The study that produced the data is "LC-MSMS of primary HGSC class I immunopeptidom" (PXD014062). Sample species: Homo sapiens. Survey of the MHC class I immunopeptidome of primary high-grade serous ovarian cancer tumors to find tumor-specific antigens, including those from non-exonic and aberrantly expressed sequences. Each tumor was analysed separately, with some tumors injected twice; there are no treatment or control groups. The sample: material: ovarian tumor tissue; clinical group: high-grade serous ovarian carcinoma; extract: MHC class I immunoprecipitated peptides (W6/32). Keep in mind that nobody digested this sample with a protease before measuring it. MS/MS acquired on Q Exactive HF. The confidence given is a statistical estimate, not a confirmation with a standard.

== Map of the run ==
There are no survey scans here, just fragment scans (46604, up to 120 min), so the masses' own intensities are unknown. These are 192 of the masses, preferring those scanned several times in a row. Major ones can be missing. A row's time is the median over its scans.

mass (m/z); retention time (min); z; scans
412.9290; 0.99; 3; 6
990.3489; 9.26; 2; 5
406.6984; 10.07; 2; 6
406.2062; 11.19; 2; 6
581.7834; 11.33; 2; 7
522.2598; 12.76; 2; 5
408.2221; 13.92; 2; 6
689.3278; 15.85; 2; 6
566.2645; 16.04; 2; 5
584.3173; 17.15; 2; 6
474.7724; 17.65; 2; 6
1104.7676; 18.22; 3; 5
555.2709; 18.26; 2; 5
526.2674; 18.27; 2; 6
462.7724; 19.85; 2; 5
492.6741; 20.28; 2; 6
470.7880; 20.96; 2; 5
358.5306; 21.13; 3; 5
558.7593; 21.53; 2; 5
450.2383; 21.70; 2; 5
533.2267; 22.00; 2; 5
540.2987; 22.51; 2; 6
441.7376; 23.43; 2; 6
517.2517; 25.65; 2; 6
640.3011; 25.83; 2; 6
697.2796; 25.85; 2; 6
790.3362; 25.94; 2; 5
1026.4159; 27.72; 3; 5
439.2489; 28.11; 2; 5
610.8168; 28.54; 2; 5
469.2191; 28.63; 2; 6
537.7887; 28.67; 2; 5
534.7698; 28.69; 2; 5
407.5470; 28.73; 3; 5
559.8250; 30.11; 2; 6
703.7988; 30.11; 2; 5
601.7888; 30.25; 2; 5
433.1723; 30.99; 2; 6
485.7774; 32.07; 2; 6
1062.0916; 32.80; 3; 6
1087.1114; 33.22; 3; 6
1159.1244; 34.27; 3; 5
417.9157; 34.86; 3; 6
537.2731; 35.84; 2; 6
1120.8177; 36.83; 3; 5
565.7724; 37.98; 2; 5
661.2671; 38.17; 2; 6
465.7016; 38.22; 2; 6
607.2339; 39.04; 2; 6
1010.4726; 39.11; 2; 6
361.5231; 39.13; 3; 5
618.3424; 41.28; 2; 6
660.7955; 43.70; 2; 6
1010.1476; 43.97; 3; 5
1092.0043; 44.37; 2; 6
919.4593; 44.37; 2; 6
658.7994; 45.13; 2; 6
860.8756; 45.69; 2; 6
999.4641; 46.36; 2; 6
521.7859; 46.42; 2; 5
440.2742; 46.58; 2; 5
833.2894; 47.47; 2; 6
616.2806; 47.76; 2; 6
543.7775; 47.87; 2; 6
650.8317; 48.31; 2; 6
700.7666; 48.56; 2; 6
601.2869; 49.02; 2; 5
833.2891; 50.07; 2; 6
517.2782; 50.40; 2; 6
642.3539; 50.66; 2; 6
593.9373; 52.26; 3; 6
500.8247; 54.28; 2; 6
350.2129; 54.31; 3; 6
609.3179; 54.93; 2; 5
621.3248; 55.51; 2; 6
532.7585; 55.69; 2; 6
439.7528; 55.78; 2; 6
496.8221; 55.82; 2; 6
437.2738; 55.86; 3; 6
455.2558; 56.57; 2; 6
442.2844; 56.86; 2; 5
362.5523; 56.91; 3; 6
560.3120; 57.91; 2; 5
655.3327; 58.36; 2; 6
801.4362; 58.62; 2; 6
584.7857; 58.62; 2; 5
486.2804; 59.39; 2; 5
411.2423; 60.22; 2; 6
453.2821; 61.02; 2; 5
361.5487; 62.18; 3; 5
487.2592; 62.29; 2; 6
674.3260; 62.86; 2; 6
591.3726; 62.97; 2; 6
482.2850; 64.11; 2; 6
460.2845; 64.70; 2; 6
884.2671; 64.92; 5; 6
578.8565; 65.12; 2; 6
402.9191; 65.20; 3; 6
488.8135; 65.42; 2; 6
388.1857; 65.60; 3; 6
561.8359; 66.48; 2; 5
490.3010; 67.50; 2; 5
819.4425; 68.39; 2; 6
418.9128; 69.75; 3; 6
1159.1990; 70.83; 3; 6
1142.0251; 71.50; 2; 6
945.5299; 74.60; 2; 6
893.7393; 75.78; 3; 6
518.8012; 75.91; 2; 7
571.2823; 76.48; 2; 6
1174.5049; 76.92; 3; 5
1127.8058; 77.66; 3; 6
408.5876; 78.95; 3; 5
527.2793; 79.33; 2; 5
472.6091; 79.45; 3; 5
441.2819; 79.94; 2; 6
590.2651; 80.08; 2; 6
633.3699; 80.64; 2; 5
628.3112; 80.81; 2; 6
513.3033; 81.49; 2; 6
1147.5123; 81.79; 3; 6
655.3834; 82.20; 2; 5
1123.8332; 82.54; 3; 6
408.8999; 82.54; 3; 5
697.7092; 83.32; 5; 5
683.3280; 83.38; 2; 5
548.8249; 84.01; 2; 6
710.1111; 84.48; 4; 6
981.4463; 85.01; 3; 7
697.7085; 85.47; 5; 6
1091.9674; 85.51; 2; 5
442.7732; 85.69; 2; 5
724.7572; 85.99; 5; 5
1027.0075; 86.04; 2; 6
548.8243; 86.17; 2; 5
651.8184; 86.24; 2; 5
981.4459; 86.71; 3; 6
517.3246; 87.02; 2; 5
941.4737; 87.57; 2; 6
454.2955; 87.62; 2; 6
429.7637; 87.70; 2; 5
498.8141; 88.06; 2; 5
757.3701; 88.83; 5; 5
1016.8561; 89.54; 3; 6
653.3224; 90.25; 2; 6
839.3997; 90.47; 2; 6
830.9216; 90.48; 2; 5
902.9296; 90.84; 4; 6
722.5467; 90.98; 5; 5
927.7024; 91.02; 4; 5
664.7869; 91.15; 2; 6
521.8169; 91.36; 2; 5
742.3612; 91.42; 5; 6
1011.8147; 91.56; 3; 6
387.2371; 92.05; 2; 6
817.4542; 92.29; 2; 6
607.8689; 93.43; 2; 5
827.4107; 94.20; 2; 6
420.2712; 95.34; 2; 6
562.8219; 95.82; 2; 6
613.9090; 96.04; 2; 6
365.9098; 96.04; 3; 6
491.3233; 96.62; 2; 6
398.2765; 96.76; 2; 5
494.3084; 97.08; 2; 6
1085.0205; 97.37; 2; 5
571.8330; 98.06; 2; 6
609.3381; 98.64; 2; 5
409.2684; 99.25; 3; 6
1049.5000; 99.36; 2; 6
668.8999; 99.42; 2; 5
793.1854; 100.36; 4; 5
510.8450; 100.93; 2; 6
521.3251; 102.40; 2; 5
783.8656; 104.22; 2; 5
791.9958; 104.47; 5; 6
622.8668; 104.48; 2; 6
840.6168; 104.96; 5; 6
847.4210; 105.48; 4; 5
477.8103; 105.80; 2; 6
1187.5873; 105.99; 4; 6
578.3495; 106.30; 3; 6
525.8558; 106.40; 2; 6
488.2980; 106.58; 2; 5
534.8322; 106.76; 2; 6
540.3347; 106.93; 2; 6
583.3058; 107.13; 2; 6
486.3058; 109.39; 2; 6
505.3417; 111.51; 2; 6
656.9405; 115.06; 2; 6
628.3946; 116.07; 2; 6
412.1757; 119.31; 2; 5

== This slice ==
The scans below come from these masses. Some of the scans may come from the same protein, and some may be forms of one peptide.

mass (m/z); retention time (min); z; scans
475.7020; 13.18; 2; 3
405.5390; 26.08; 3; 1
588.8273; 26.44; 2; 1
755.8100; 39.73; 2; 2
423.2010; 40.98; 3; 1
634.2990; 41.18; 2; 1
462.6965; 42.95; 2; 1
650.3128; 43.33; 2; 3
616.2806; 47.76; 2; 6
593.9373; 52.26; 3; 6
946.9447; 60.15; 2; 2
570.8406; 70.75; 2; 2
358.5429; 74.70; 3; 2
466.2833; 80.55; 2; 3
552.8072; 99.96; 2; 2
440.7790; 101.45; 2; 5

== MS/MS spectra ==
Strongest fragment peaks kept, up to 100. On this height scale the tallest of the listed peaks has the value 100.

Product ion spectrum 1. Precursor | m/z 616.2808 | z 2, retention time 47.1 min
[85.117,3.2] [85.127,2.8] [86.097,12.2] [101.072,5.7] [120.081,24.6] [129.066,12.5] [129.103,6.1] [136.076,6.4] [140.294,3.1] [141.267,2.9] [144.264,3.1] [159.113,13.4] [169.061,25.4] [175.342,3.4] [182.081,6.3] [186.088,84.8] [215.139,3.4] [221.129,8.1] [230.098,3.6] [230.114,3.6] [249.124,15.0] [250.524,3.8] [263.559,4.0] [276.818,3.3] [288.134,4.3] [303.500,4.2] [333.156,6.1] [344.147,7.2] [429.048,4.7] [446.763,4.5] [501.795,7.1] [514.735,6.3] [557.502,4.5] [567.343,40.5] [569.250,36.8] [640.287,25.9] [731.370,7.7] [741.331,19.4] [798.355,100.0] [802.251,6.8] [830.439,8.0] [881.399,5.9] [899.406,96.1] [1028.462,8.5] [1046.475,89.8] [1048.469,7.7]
Candidates:
1) GQFTGTAGACRY (prob. 0.99)
Source protein: Wilms tumor protein (WT1, P19544)
Labelled peaks:
mz,ion
182.081,y1
569.250,y5
640.287,y6
741.331,y7
798.355,y8
899.406,y9
1046.475,y10
186.088,b2
333.156,b3
881.399,y9-H2O
1028.462,y10-H2O
514.735,y10-H2O++
169.061,b2-NH3
129.066,internal-AG
221.129,internal-FT-CO
230.114,internal-GTA
249.124,internal-FT
101.072,imm Q
120.081,imm F
136.076,imm Y

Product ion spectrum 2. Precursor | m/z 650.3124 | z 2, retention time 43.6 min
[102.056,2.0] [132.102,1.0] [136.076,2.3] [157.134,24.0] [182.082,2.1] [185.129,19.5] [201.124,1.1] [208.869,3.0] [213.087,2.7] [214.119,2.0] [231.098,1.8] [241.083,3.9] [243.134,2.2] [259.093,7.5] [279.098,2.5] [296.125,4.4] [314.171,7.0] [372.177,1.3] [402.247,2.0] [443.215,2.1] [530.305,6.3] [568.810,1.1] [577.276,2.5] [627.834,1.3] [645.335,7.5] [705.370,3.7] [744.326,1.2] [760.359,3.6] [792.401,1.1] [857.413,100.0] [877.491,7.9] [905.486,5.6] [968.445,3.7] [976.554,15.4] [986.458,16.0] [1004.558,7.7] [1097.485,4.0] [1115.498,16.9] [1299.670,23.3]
Candidates:
1) ALEEPDDQNRI (prob. 0.99)
Source protein: Low affinity immunoglobulin gamma Fc region receptor II-b (FCGR2B, P31994)
Labelled peaks:
mz,ion
132.102,y1
402.247,y3
530.305,y4
645.335,y5
760.359,y6
857.413,y7
986.458,y8
1115.498,y9
185.129,b2
314.171,b3
443.215,b4
968.445,y8-H2O
1097.485,y9-H2O
157.134,a2
213.087,internal-PD
231.098,internal-EE-CO
241.083,internal-EE-H2O
243.134,internal-LE
259.093,internal-EE
372.177,internal-LEE
102.056,imm E
Likely also present: RQYEKSIVNY [z=2] - y1 182.082, y2 296.125, b4 577.276, b5 705.370, b6 792.401, b7 905.486, b8 1004.558

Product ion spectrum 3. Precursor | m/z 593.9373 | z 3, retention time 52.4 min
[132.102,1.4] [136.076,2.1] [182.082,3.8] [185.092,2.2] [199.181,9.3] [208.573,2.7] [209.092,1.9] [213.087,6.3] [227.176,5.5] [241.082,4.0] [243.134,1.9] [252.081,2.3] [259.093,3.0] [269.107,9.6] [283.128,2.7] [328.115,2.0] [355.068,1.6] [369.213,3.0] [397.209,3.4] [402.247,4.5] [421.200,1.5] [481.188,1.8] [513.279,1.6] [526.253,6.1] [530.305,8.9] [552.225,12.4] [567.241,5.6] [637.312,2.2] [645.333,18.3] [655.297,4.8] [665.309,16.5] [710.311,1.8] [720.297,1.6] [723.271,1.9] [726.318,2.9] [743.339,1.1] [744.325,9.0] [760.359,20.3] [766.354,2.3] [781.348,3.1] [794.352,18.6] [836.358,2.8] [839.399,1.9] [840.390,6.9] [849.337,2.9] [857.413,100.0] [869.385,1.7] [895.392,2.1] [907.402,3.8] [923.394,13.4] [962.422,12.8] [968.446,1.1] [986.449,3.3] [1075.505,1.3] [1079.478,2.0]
Compared with scan 2, the neutral mass is about 480.18 Da heavier. Shared peaks include that scan's y1, y3, y4, y5, y6, y7 and y8. Moved by the same mass: that scan's b2 to 665.309 (b6 here), b3 to 794.352 (b7 here), b4 to 923.394 (b8 here).
Candidates:
1) MHPDALEEPDDQNRI (prob. 0.99)
Source protein: Low affinity immunoglobulin gamma Fc region receptor II-b (FCGR2B, P31994)
Labelled peaks:
mz,ion
132.102,y1
402.247,y3
530.305,y4
645.333,y5
760.359,y6
857.413,y7
986.449,y8
269.107,b2
481.188,b4
552.225,b5
665.309,b6
794.352,b7
923.394,b8
513.279,y4-NH3
743.339,y6-NH3
839.399,y7-H2O
840.390,y7-NH3
968.446,y8-H2O
637.312,a6
766.354,a7
185.092,internal-PD-CO
213.087,internal-PD
241.082,internal-EE-H2O
243.134,internal-LE
259.093,internal-EE
328.115,internal-PDD
397.209,internal-PDAL
526.253,internal-PDALE
655.297,internal-PDALEE
726.318,internal-PDDQNR
Likely also present: IIIETDHNAY [z=2] - y1 182.082, b2 227.176, y6 720.297, y7 849.337, y8 962.422, y9 1075.505

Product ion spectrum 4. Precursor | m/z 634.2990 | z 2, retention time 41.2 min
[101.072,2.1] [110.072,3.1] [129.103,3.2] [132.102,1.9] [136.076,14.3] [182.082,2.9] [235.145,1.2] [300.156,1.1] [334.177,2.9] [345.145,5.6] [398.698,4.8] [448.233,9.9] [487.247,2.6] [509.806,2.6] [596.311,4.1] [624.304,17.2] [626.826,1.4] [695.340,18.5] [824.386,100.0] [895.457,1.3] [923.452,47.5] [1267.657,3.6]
Candidates:
1) RAMQHAEVYY (prob. 0.99)
Source protein: Protein PBDC1 (PBDC1, Q9BVG4)
Labelled peaks:
mz,ion
182.082,y1
345.145,y2
487.247,b4
624.304,b5
695.340,b6
824.386,b7
923.452,b8
596.311,a5
895.457,a8
300.156,internal-AEV
101.072,imm Q
110.072,imm H
136.076,imm Y

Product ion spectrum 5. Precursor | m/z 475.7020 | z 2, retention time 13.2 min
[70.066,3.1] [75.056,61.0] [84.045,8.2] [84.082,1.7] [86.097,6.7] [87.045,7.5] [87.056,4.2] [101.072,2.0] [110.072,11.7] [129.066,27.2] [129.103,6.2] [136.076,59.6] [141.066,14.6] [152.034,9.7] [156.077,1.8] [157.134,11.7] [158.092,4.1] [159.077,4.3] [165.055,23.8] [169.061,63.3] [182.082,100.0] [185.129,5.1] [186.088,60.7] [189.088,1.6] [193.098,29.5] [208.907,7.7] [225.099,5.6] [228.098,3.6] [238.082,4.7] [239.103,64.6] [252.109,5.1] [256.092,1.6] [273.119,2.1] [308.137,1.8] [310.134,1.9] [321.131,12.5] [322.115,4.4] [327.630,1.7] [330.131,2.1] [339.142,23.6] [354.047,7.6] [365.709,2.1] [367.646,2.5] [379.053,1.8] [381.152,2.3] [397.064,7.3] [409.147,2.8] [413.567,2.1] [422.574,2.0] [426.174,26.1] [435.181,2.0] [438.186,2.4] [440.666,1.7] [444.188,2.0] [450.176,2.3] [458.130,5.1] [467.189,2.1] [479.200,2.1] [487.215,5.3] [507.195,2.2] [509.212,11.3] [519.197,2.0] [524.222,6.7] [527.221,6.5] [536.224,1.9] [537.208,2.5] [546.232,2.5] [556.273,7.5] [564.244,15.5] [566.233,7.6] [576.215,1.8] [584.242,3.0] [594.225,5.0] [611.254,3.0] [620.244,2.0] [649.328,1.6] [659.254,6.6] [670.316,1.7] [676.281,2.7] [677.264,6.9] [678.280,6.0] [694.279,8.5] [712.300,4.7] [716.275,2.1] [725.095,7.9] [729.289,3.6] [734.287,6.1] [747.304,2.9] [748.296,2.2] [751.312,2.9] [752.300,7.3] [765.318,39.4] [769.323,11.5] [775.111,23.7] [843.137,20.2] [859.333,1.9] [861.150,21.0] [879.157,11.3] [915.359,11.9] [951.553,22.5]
Candidates:
1) GQSNHSTGY (prob. 0.99)
Source protein: Wilms tumor protein (WT1, P19544)
Labelled peaks:
mz,ion
182.082,y1
239.103,y2
564.244,y5
678.280,y6
765.318,y7
186.088,b2
273.119,b3
524.222,b5
611.254,b6
712.300,b7
769.323,b8
546.232,y5-H2O
747.304,y7-H2O
748.296,y7-NH3
438.186,y8-H2O++
169.061,b2-NH3
256.092,b3-NH3
507.195,b5-NH3
594.225,b6-NH3
751.312,b8-H2O
752.300,b8-NH3
158.092,a2
467.189,parent-NH3++
141.066,internal-TG-H2O
159.077,internal-TG
189.088,internal-ST
225.099,internal-HS
252.109,internal-NH
321.131,internal-SNH-H2O
339.142,internal-SNH
426.174,internal-SNHS
84.045,imm Q-NH3
87.056,imm N
101.072,imm Q
110.072,imm H
136.076,imm Y

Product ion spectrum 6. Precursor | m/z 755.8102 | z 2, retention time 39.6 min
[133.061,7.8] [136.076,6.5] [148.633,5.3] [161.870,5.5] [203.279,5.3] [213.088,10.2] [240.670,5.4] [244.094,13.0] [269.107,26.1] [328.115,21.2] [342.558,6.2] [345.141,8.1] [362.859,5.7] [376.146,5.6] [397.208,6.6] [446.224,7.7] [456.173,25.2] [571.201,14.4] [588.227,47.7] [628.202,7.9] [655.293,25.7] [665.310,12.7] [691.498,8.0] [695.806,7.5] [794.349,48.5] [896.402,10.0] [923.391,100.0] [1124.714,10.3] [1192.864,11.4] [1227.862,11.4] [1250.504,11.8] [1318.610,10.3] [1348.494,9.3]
Compared with scan 3, the neutral mass is about 269.18 Da lighter. Recurring here: scan 3's b2, b6, b7 and b8. Shifted by that mass: scan 3's y3 to 133.061 (y1 here), y5 to 376.146 (y3 here), y7 to 588.227 (y5 here).
Candidates:
1) MHPDALEEPDDQN (prob. 0.99)
Source protein: Low affinity immunoglobulin gamma Fc region receptor II-b (FCGR2B, P31994)
Labelled peaks:
mz,ion
133.061,y1
376.146,y3
588.227,y5
269.107,b2
665.310,b6
794.349,b7
923.391,b8
1250.504,b11
244.094,y2-NH3
571.201,y5-NH3
213.088,internal-PD
328.115,internal-PDD
397.208,internal-PDAL
456.173,internal-PDDQ
655.293,internal-PDALEE

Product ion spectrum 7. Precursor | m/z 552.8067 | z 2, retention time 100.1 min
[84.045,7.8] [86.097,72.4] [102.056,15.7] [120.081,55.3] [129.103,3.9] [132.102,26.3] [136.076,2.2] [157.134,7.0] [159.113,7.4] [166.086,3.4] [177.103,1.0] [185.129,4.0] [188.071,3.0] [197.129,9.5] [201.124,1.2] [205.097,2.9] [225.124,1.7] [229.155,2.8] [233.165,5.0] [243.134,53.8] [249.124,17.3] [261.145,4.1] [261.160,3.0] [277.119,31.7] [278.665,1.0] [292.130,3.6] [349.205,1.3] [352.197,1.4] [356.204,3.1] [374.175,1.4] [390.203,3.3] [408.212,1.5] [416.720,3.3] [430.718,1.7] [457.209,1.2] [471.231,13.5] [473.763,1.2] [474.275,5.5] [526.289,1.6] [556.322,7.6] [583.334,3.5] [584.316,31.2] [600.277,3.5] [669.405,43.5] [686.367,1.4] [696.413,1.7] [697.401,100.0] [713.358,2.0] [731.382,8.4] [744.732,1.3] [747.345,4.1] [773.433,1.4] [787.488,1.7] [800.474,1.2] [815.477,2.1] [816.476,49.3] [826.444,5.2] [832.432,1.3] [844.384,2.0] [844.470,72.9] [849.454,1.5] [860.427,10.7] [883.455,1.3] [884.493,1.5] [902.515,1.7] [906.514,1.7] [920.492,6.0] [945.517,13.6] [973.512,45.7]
Candidates:
1) AQRDIIFEL (prob. 0.99)
Source protein: Engulfment and cell motility protein 2 (ELMO2, Q96JJ3) (or a close relative)
Labelled peaks:
mz,ion
132.102,y1
261.145,y2
408.212,y3
356.204,b3
471.231,b4
584.316,b5
697.401,b6
349.205,b6++
844.470,b7
973.512,b8
243.134,y2-H2O
390.203,y3-H2O
556.322,a5
669.405,a6
816.476,a7
945.517,a8
233.165,internal-IF-CO
249.124,internal-FE-CO
261.160,internal-IF
277.119,internal-FE
84.045,imm E-H2O
86.097,imm L/I
102.056,imm E
120.081,imm F

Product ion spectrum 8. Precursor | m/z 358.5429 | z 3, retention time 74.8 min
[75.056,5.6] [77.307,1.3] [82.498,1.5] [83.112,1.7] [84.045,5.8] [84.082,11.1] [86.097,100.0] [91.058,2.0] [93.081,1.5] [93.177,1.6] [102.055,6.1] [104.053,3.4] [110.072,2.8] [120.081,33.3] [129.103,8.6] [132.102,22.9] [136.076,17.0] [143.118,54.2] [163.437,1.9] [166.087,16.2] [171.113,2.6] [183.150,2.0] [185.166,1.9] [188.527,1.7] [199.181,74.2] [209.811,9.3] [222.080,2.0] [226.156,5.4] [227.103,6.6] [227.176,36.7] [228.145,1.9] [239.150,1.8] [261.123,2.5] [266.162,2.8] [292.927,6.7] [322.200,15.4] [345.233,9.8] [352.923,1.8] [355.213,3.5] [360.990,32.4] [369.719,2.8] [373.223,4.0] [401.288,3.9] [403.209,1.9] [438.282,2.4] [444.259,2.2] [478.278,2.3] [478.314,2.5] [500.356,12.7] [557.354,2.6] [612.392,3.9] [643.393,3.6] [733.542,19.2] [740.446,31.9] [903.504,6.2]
Candidates: unknown

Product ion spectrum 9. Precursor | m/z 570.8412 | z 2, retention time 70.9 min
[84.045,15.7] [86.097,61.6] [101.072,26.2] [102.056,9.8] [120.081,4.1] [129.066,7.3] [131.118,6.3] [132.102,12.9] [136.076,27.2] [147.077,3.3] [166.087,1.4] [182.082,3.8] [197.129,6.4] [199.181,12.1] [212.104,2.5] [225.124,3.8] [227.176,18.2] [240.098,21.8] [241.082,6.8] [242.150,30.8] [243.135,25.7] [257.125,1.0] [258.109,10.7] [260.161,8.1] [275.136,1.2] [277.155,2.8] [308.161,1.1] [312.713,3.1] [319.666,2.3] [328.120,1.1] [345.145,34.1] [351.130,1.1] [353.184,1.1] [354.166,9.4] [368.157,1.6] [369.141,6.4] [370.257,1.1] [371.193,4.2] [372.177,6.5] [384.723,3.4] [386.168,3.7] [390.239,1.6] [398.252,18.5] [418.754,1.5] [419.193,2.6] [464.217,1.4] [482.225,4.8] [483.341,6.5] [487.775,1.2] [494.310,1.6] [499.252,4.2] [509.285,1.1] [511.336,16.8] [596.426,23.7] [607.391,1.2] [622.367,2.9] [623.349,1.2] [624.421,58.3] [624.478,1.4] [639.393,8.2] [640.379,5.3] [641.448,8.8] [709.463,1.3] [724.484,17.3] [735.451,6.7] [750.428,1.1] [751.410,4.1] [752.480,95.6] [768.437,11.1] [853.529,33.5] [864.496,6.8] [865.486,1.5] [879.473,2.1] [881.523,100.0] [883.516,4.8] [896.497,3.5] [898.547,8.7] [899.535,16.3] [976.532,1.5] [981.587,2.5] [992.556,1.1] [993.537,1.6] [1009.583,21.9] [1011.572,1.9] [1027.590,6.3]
Candidates:
1) LQRLIQEQL (prob. 0.50)
2) LQRLLQEQL (prob. 0.50)
The sequence fits with Ile and with Leu.
Source protein: Angiomotin-like protein 1 (AMOTL1, Q8IY63) (or a close relative)
Labelled peaks (top candidate):
mz,ion
132.102,y1
260.161,y2
899.535,y7
1027.590,y8
242.150,b2
398.252,b3
511.336,b4
624.421,b5
312.713,b5++
752.480,b6
881.523,b7
1009.583,b8
243.135,y2-NH3
371.193,y3-H2O
372.177,y3-NH3
499.252,y4-H2O
225.124,b2-NH3
494.310,b4-NH3
607.391,b5-NH3
735.451,b6-NH3
864.496,b7-NH3
992.556,b8-NH3
370.257,a3
483.341,a4
596.426,a5
724.484,a6
853.529,a7
981.587,a8
199.181,internal-LI-CO
227.176,internal-LI
240.098,internal-QE-H2O
258.109,internal-QE
368.157,internal-QEQ-H2O
386.168,internal-QEQ
84.045,imm E-H2O
86.097,imm L/I
101.072,imm Q
102.056,imm E

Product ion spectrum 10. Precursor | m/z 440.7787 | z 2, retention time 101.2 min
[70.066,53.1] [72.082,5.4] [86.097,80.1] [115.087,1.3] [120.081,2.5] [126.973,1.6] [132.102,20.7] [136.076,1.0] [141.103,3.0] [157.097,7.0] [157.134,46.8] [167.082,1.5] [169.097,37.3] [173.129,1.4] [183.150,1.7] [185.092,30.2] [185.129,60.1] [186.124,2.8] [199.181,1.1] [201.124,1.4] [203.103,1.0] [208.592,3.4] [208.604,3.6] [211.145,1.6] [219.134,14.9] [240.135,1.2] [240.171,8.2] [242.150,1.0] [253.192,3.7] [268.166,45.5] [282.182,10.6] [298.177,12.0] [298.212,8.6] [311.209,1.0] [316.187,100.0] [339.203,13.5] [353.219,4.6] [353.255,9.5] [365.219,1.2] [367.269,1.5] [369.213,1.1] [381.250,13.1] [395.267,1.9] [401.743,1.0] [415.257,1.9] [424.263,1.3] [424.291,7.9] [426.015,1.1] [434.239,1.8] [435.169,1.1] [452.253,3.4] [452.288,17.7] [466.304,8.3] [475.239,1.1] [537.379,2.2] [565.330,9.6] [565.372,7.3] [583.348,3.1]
Candidates:
1) ALLPAVPSL (prob. 0.99)
Source protein: Wilms tumor protein (WT1, P19544)
Labelled peaks:
mz,ion
132.102,y1
219.134,y2
316.187,y3
415.257,y4
583.348,y6
185.129,b2
298.212,b3
395.267,b4
466.304,b5
565.372,b6
201.124,y2-H2O
298.177,y3-H2O
565.330,y6-H2O
157.134,a2
367.269,a4
537.379,a6
141.103,internal-PA-CO
157.097,internal-PS-CO
167.082,internal-PS-H2O
169.097,internal-PA
183.150,internal-LP-CO
185.092,internal-PS
211.145,internal-LP
268.166,internal-PAV
282.182,internal-LPA
365.219,internal-PAVP
381.250,internal-LPAV
452.253,internal-PAVPS
70.066,imm P
72.082,imm V
86.097,imm L/I

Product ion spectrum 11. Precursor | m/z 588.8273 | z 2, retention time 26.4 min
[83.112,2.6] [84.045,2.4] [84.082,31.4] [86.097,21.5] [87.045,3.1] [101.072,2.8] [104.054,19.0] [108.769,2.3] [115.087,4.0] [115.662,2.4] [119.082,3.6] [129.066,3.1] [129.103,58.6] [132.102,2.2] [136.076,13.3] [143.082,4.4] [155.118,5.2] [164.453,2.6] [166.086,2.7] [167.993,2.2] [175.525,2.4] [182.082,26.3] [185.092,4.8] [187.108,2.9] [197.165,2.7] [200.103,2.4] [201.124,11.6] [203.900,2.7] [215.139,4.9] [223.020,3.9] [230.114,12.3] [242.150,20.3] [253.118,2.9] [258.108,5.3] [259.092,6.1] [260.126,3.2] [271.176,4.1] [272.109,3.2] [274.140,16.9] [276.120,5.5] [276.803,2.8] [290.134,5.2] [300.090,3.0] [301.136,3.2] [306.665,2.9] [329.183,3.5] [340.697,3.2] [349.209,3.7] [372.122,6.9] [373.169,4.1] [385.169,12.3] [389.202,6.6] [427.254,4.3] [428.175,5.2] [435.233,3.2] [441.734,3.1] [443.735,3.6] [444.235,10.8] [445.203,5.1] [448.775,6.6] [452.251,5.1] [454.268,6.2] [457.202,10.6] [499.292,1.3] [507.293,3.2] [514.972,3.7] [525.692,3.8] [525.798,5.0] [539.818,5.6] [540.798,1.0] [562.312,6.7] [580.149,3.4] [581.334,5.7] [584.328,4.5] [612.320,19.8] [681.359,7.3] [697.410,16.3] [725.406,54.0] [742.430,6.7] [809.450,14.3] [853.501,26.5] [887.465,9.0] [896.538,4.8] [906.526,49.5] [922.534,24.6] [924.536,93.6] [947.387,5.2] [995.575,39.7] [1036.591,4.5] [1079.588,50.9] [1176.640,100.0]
Candidates:
1) AQRQQIKAAY (prob. 0.99)
Source protein: Annexin A1 (ANXA1, P04083)
Labelled peaks:
mz,ion
182.082,y1
253.118,y2
452.251,y4
200.103,b2
612.320,b5
306.665,b5++
725.406,b6
853.501,b7
427.254,b7++
924.536,b8
995.575,b9
906.526,b8-H2O
584.328,a5
697.410,a6
896.538,a8
271.176,internal-KAA
84.045,imm Q-NH3
84.082,imm K-NH3
86.097,imm L/I
101.072,imm Q
136.076,imm Y

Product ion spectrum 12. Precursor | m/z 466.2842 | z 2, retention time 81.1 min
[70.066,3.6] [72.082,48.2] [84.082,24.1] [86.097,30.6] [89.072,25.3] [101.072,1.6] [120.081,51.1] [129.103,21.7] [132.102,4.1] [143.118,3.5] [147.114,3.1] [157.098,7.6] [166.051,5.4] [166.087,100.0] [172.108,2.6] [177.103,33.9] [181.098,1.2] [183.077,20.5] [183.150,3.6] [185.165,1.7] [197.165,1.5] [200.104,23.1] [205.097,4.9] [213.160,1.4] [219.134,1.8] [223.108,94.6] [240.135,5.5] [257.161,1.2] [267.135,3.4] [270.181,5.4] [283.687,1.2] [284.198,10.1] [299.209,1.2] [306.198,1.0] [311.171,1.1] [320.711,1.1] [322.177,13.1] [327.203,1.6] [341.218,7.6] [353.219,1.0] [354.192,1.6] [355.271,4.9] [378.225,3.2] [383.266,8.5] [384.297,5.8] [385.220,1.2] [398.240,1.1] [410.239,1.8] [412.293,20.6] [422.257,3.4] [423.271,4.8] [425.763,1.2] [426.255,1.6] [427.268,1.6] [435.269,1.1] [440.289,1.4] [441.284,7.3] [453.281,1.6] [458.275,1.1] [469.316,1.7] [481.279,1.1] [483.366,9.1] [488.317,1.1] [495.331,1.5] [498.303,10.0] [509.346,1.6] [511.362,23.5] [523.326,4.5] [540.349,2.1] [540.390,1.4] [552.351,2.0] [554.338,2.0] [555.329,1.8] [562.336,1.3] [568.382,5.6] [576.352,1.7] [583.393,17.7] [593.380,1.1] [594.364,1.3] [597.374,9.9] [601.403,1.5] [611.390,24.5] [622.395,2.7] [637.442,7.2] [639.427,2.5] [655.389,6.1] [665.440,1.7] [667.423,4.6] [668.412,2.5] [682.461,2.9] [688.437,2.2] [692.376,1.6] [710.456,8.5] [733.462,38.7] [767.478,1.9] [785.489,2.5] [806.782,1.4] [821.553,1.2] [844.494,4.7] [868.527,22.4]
Candidates:
1) VLAVGNLVF (prob. 0.99)
Source protein: Sodium channel protein type 8 subunit alpha (SCN8A, Q9UQD0)
Labelled peaks:
mz,ion
166.087,y1
213.160,b2
284.198,b3
383.266,b4
440.289,b5
554.338,b6
667.423,b7
185.165,a2
355.271,a4
412.293,a5
327.203,internal-NLV
341.218,internal-LAVG
72.082,imm V
86.097,imm L/I
120.081,imm F
Likely also present: AQKIGIVGF [z=2] - b2 200.104, y2 223.108, y3 322.177, b4 441.284, b5 498.303, b6 611.390, b7 710.456, y7 733.462, b8 767.478

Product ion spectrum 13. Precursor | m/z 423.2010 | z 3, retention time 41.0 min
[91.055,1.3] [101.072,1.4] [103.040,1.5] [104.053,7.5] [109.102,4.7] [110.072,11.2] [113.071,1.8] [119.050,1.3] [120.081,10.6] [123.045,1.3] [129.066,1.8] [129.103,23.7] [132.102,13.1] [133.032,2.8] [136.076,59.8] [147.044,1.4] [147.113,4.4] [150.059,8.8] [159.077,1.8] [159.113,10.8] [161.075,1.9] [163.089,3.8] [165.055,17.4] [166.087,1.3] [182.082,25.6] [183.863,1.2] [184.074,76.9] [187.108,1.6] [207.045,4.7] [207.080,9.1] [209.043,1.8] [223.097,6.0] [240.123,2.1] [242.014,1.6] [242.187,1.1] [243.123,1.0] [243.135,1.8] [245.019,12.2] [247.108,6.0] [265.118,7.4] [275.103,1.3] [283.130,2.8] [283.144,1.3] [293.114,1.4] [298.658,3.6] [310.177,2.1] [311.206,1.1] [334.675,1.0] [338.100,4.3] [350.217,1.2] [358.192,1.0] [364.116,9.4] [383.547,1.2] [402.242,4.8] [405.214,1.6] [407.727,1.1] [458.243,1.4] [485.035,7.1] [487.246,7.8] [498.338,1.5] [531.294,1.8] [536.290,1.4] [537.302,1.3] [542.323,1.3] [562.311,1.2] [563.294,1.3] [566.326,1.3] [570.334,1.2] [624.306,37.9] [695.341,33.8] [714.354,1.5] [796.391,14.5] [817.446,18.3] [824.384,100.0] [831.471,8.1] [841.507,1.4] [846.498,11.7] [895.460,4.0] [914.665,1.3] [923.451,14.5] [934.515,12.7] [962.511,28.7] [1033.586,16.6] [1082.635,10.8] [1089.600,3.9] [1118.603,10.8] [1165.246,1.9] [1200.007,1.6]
The same neutral mass as scan 4, in a different charge state and at about the same time. The peaks in common include scan 4's b4, b5, b6, b7, b8 and y1.
Candidates:
1) RAMQHAEVYY (prob. 0.99)
Source protein: Protein PBDC1 (PBDC1, Q9BVG4)
Labelled peaks:
mz,ion
182.082,y1
487.246,b4
624.306,b5
695.341,b6
824.384,b7
923.451,b8
796.391,a7
895.460,a8
101.072,imm Q
104.053,imm M
110.072,imm H
136.076,imm Y

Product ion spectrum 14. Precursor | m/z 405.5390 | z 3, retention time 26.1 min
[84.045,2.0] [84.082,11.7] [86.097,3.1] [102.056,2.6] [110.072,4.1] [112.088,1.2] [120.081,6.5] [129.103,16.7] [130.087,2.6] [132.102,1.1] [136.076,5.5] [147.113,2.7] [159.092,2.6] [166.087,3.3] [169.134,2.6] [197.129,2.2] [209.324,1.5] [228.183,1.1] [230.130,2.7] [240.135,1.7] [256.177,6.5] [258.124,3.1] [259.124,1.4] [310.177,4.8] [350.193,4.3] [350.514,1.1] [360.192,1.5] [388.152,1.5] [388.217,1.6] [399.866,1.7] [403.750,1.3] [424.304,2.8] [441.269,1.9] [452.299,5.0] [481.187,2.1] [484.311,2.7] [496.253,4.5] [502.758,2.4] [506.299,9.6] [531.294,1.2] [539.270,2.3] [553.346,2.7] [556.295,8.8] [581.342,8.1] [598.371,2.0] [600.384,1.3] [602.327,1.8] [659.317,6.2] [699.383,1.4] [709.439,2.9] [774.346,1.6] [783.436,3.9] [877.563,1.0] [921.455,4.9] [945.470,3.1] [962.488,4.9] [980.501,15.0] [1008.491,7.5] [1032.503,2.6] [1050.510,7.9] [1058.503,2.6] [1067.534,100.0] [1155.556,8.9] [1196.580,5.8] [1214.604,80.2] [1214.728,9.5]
Candidates:
1) RQRDYSRSF (prob. 0.90)
Source protein: FERM domain-containing protein 4B (FRMD4B, Q9Y2L6)
Labelled peaks:
mz,ion
166.087,y1
496.253,y4
659.317,y5
774.346,y6
1058.503,y8
441.269,b3
556.295,b4
962.488,b7
539.270,b4-NH3
945.470,b7-NH3
1032.503,b8-NH3
399.866,parent-NH3+++
1214.604,parent
84.045,imm Q-NH3
112.088,imm R-NH3
120.081,imm F
136.076,imm Y

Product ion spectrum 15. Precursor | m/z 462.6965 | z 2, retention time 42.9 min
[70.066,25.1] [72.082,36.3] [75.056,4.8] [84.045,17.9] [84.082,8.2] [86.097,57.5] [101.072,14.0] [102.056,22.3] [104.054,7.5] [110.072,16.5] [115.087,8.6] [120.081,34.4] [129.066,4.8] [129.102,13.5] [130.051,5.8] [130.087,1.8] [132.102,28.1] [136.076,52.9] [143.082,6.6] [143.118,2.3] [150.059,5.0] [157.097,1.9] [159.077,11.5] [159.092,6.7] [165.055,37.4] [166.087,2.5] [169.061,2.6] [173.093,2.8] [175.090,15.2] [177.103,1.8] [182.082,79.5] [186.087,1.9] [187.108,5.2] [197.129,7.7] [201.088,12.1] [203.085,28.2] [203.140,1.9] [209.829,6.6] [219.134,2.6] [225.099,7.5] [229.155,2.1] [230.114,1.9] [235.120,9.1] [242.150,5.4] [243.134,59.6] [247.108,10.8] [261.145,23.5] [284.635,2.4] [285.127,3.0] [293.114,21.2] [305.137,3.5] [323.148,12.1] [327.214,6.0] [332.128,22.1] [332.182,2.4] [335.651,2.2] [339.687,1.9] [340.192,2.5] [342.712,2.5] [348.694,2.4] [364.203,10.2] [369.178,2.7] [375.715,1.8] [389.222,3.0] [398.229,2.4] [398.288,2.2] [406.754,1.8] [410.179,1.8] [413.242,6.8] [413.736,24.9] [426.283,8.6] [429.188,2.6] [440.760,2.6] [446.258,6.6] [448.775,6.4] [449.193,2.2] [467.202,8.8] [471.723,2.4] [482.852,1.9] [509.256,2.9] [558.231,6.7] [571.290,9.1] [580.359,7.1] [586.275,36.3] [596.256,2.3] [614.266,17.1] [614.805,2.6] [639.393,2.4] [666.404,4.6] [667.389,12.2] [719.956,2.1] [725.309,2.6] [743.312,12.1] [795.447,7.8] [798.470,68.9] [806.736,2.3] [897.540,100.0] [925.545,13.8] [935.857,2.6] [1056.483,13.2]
Candidates:
1) GQHSGFEY (prob. 0.99)
Source protein: Cystathionine gamma-lyase (CTH, P32929)
Labelled peaks:
mz,ion
182.082,y1
186.087,b2
323.148,b3
410.179,b4
467.202,b5
614.266,b6
743.312,b7
293.114,y2-H2O
169.061,b2-NH3
305.137,b3-H2O
449.193,b5-H2O
225.099,b5-H2O++
596.256,b6-H2O
725.309,b7-H2O
586.275,a6
429.188,internal-HSGF
84.045,imm E-H2O
101.072,imm Q
102.056,imm E
110.072,imm H
120.081,imm F
136.076,imm Y

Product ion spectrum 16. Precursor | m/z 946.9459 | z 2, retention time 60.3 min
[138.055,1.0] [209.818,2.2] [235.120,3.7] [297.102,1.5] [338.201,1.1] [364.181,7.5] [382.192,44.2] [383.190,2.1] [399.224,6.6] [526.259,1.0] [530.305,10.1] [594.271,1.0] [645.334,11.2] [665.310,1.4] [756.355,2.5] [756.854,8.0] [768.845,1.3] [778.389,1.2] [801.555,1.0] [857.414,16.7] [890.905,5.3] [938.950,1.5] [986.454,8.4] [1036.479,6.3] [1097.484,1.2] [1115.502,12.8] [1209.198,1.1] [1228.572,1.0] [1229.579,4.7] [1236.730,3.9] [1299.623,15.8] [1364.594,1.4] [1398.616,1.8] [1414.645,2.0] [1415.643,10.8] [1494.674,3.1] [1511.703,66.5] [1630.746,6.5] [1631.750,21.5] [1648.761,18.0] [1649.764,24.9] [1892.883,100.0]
Compared with scan 3, this peptide measures about 113.09 Da heavier. The peaks in common include scan 3's y4, y5, y7 and y8. Moved by the same mass: scan 3's b2 to 382.192 (b3 here), b4 to 594.271 (b5 here), b5 to 665.310 (b6 here), b6 to 778.389 (b7 here), b8 to 1036.479 (b9 here).
Candidates:
1) LMHPDALEEPDDQNRI (prob. 0.99)
Source protein: Low affinity immunoglobulin gamma Fc region receptor II-b (FCGR2B, P31994)
Labelled peaks:
mz,ion
530.305,y4
645.334,y5
857.414,y7
986.454,y8
1115.502,y9
1299.623,y11
1414.645,y12
1511.703,y13
756.355,y13++
1648.761,y14
382.192,b3
594.271,b5
665.310,b6
778.389,b7
1036.479,b9
1097.484,y9-H2O
1494.674,y13-NH3
1630.746,y14-H2O
364.181,b3-H2O
1892.883,parent
235.120,internal-HP
1649.764,y14 M+1

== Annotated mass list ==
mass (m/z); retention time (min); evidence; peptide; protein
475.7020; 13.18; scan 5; GQSNHSTGY; WT1
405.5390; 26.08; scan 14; RQRDYSRSF; FRMD4B
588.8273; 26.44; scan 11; AQRQQIKAAY; ANXA1
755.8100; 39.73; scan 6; MHPDALEEPDDQN; FCGR2B
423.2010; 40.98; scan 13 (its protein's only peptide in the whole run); RAMQHAEVYY; PBDC1 (rests on one peptide)
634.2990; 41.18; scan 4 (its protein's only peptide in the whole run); RAMQHAEVYY; PBDC1 (rests on one peptide)
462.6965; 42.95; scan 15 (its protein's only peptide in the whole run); GQHSGFEY; CTH (rests on one peptide)
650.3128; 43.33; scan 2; ALEEPDDQNRI; FCGR2B
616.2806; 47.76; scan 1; GQFTGTAGACRY; WT1
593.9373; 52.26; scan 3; MHPDALEEPDDQNRI; FCGR2B
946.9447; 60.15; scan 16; LMHPDALEEPDDQNRI; FCGR2B
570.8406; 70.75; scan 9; LQRLIQEQL (I or L uncertain); AMOTL1 (or a close relative)
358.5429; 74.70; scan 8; unlabelled; -
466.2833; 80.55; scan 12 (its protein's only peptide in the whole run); VLAVGNLVF; SCN8A (rests on one peptide)
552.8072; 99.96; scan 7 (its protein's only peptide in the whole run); AQRDIIFEL; ELMO2 (or a close relative) (rests on one peptide)
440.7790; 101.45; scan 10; ALLPAVPSL; WT1

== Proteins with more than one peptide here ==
- Scans 1, 5 and 10: 3 peptides of Wilms tumor protein (WT1, P19544). These scans cover residues 10-18, 98-109 and 263-271 of its 449 residues.
- Scans 2, 3, 6 and 16: 4 peptides of Low affinity immunoglobulin gamma Fc region receptor II-b (FCGR2B, P31994). These scans cover residues 295-310 of its 310 residues.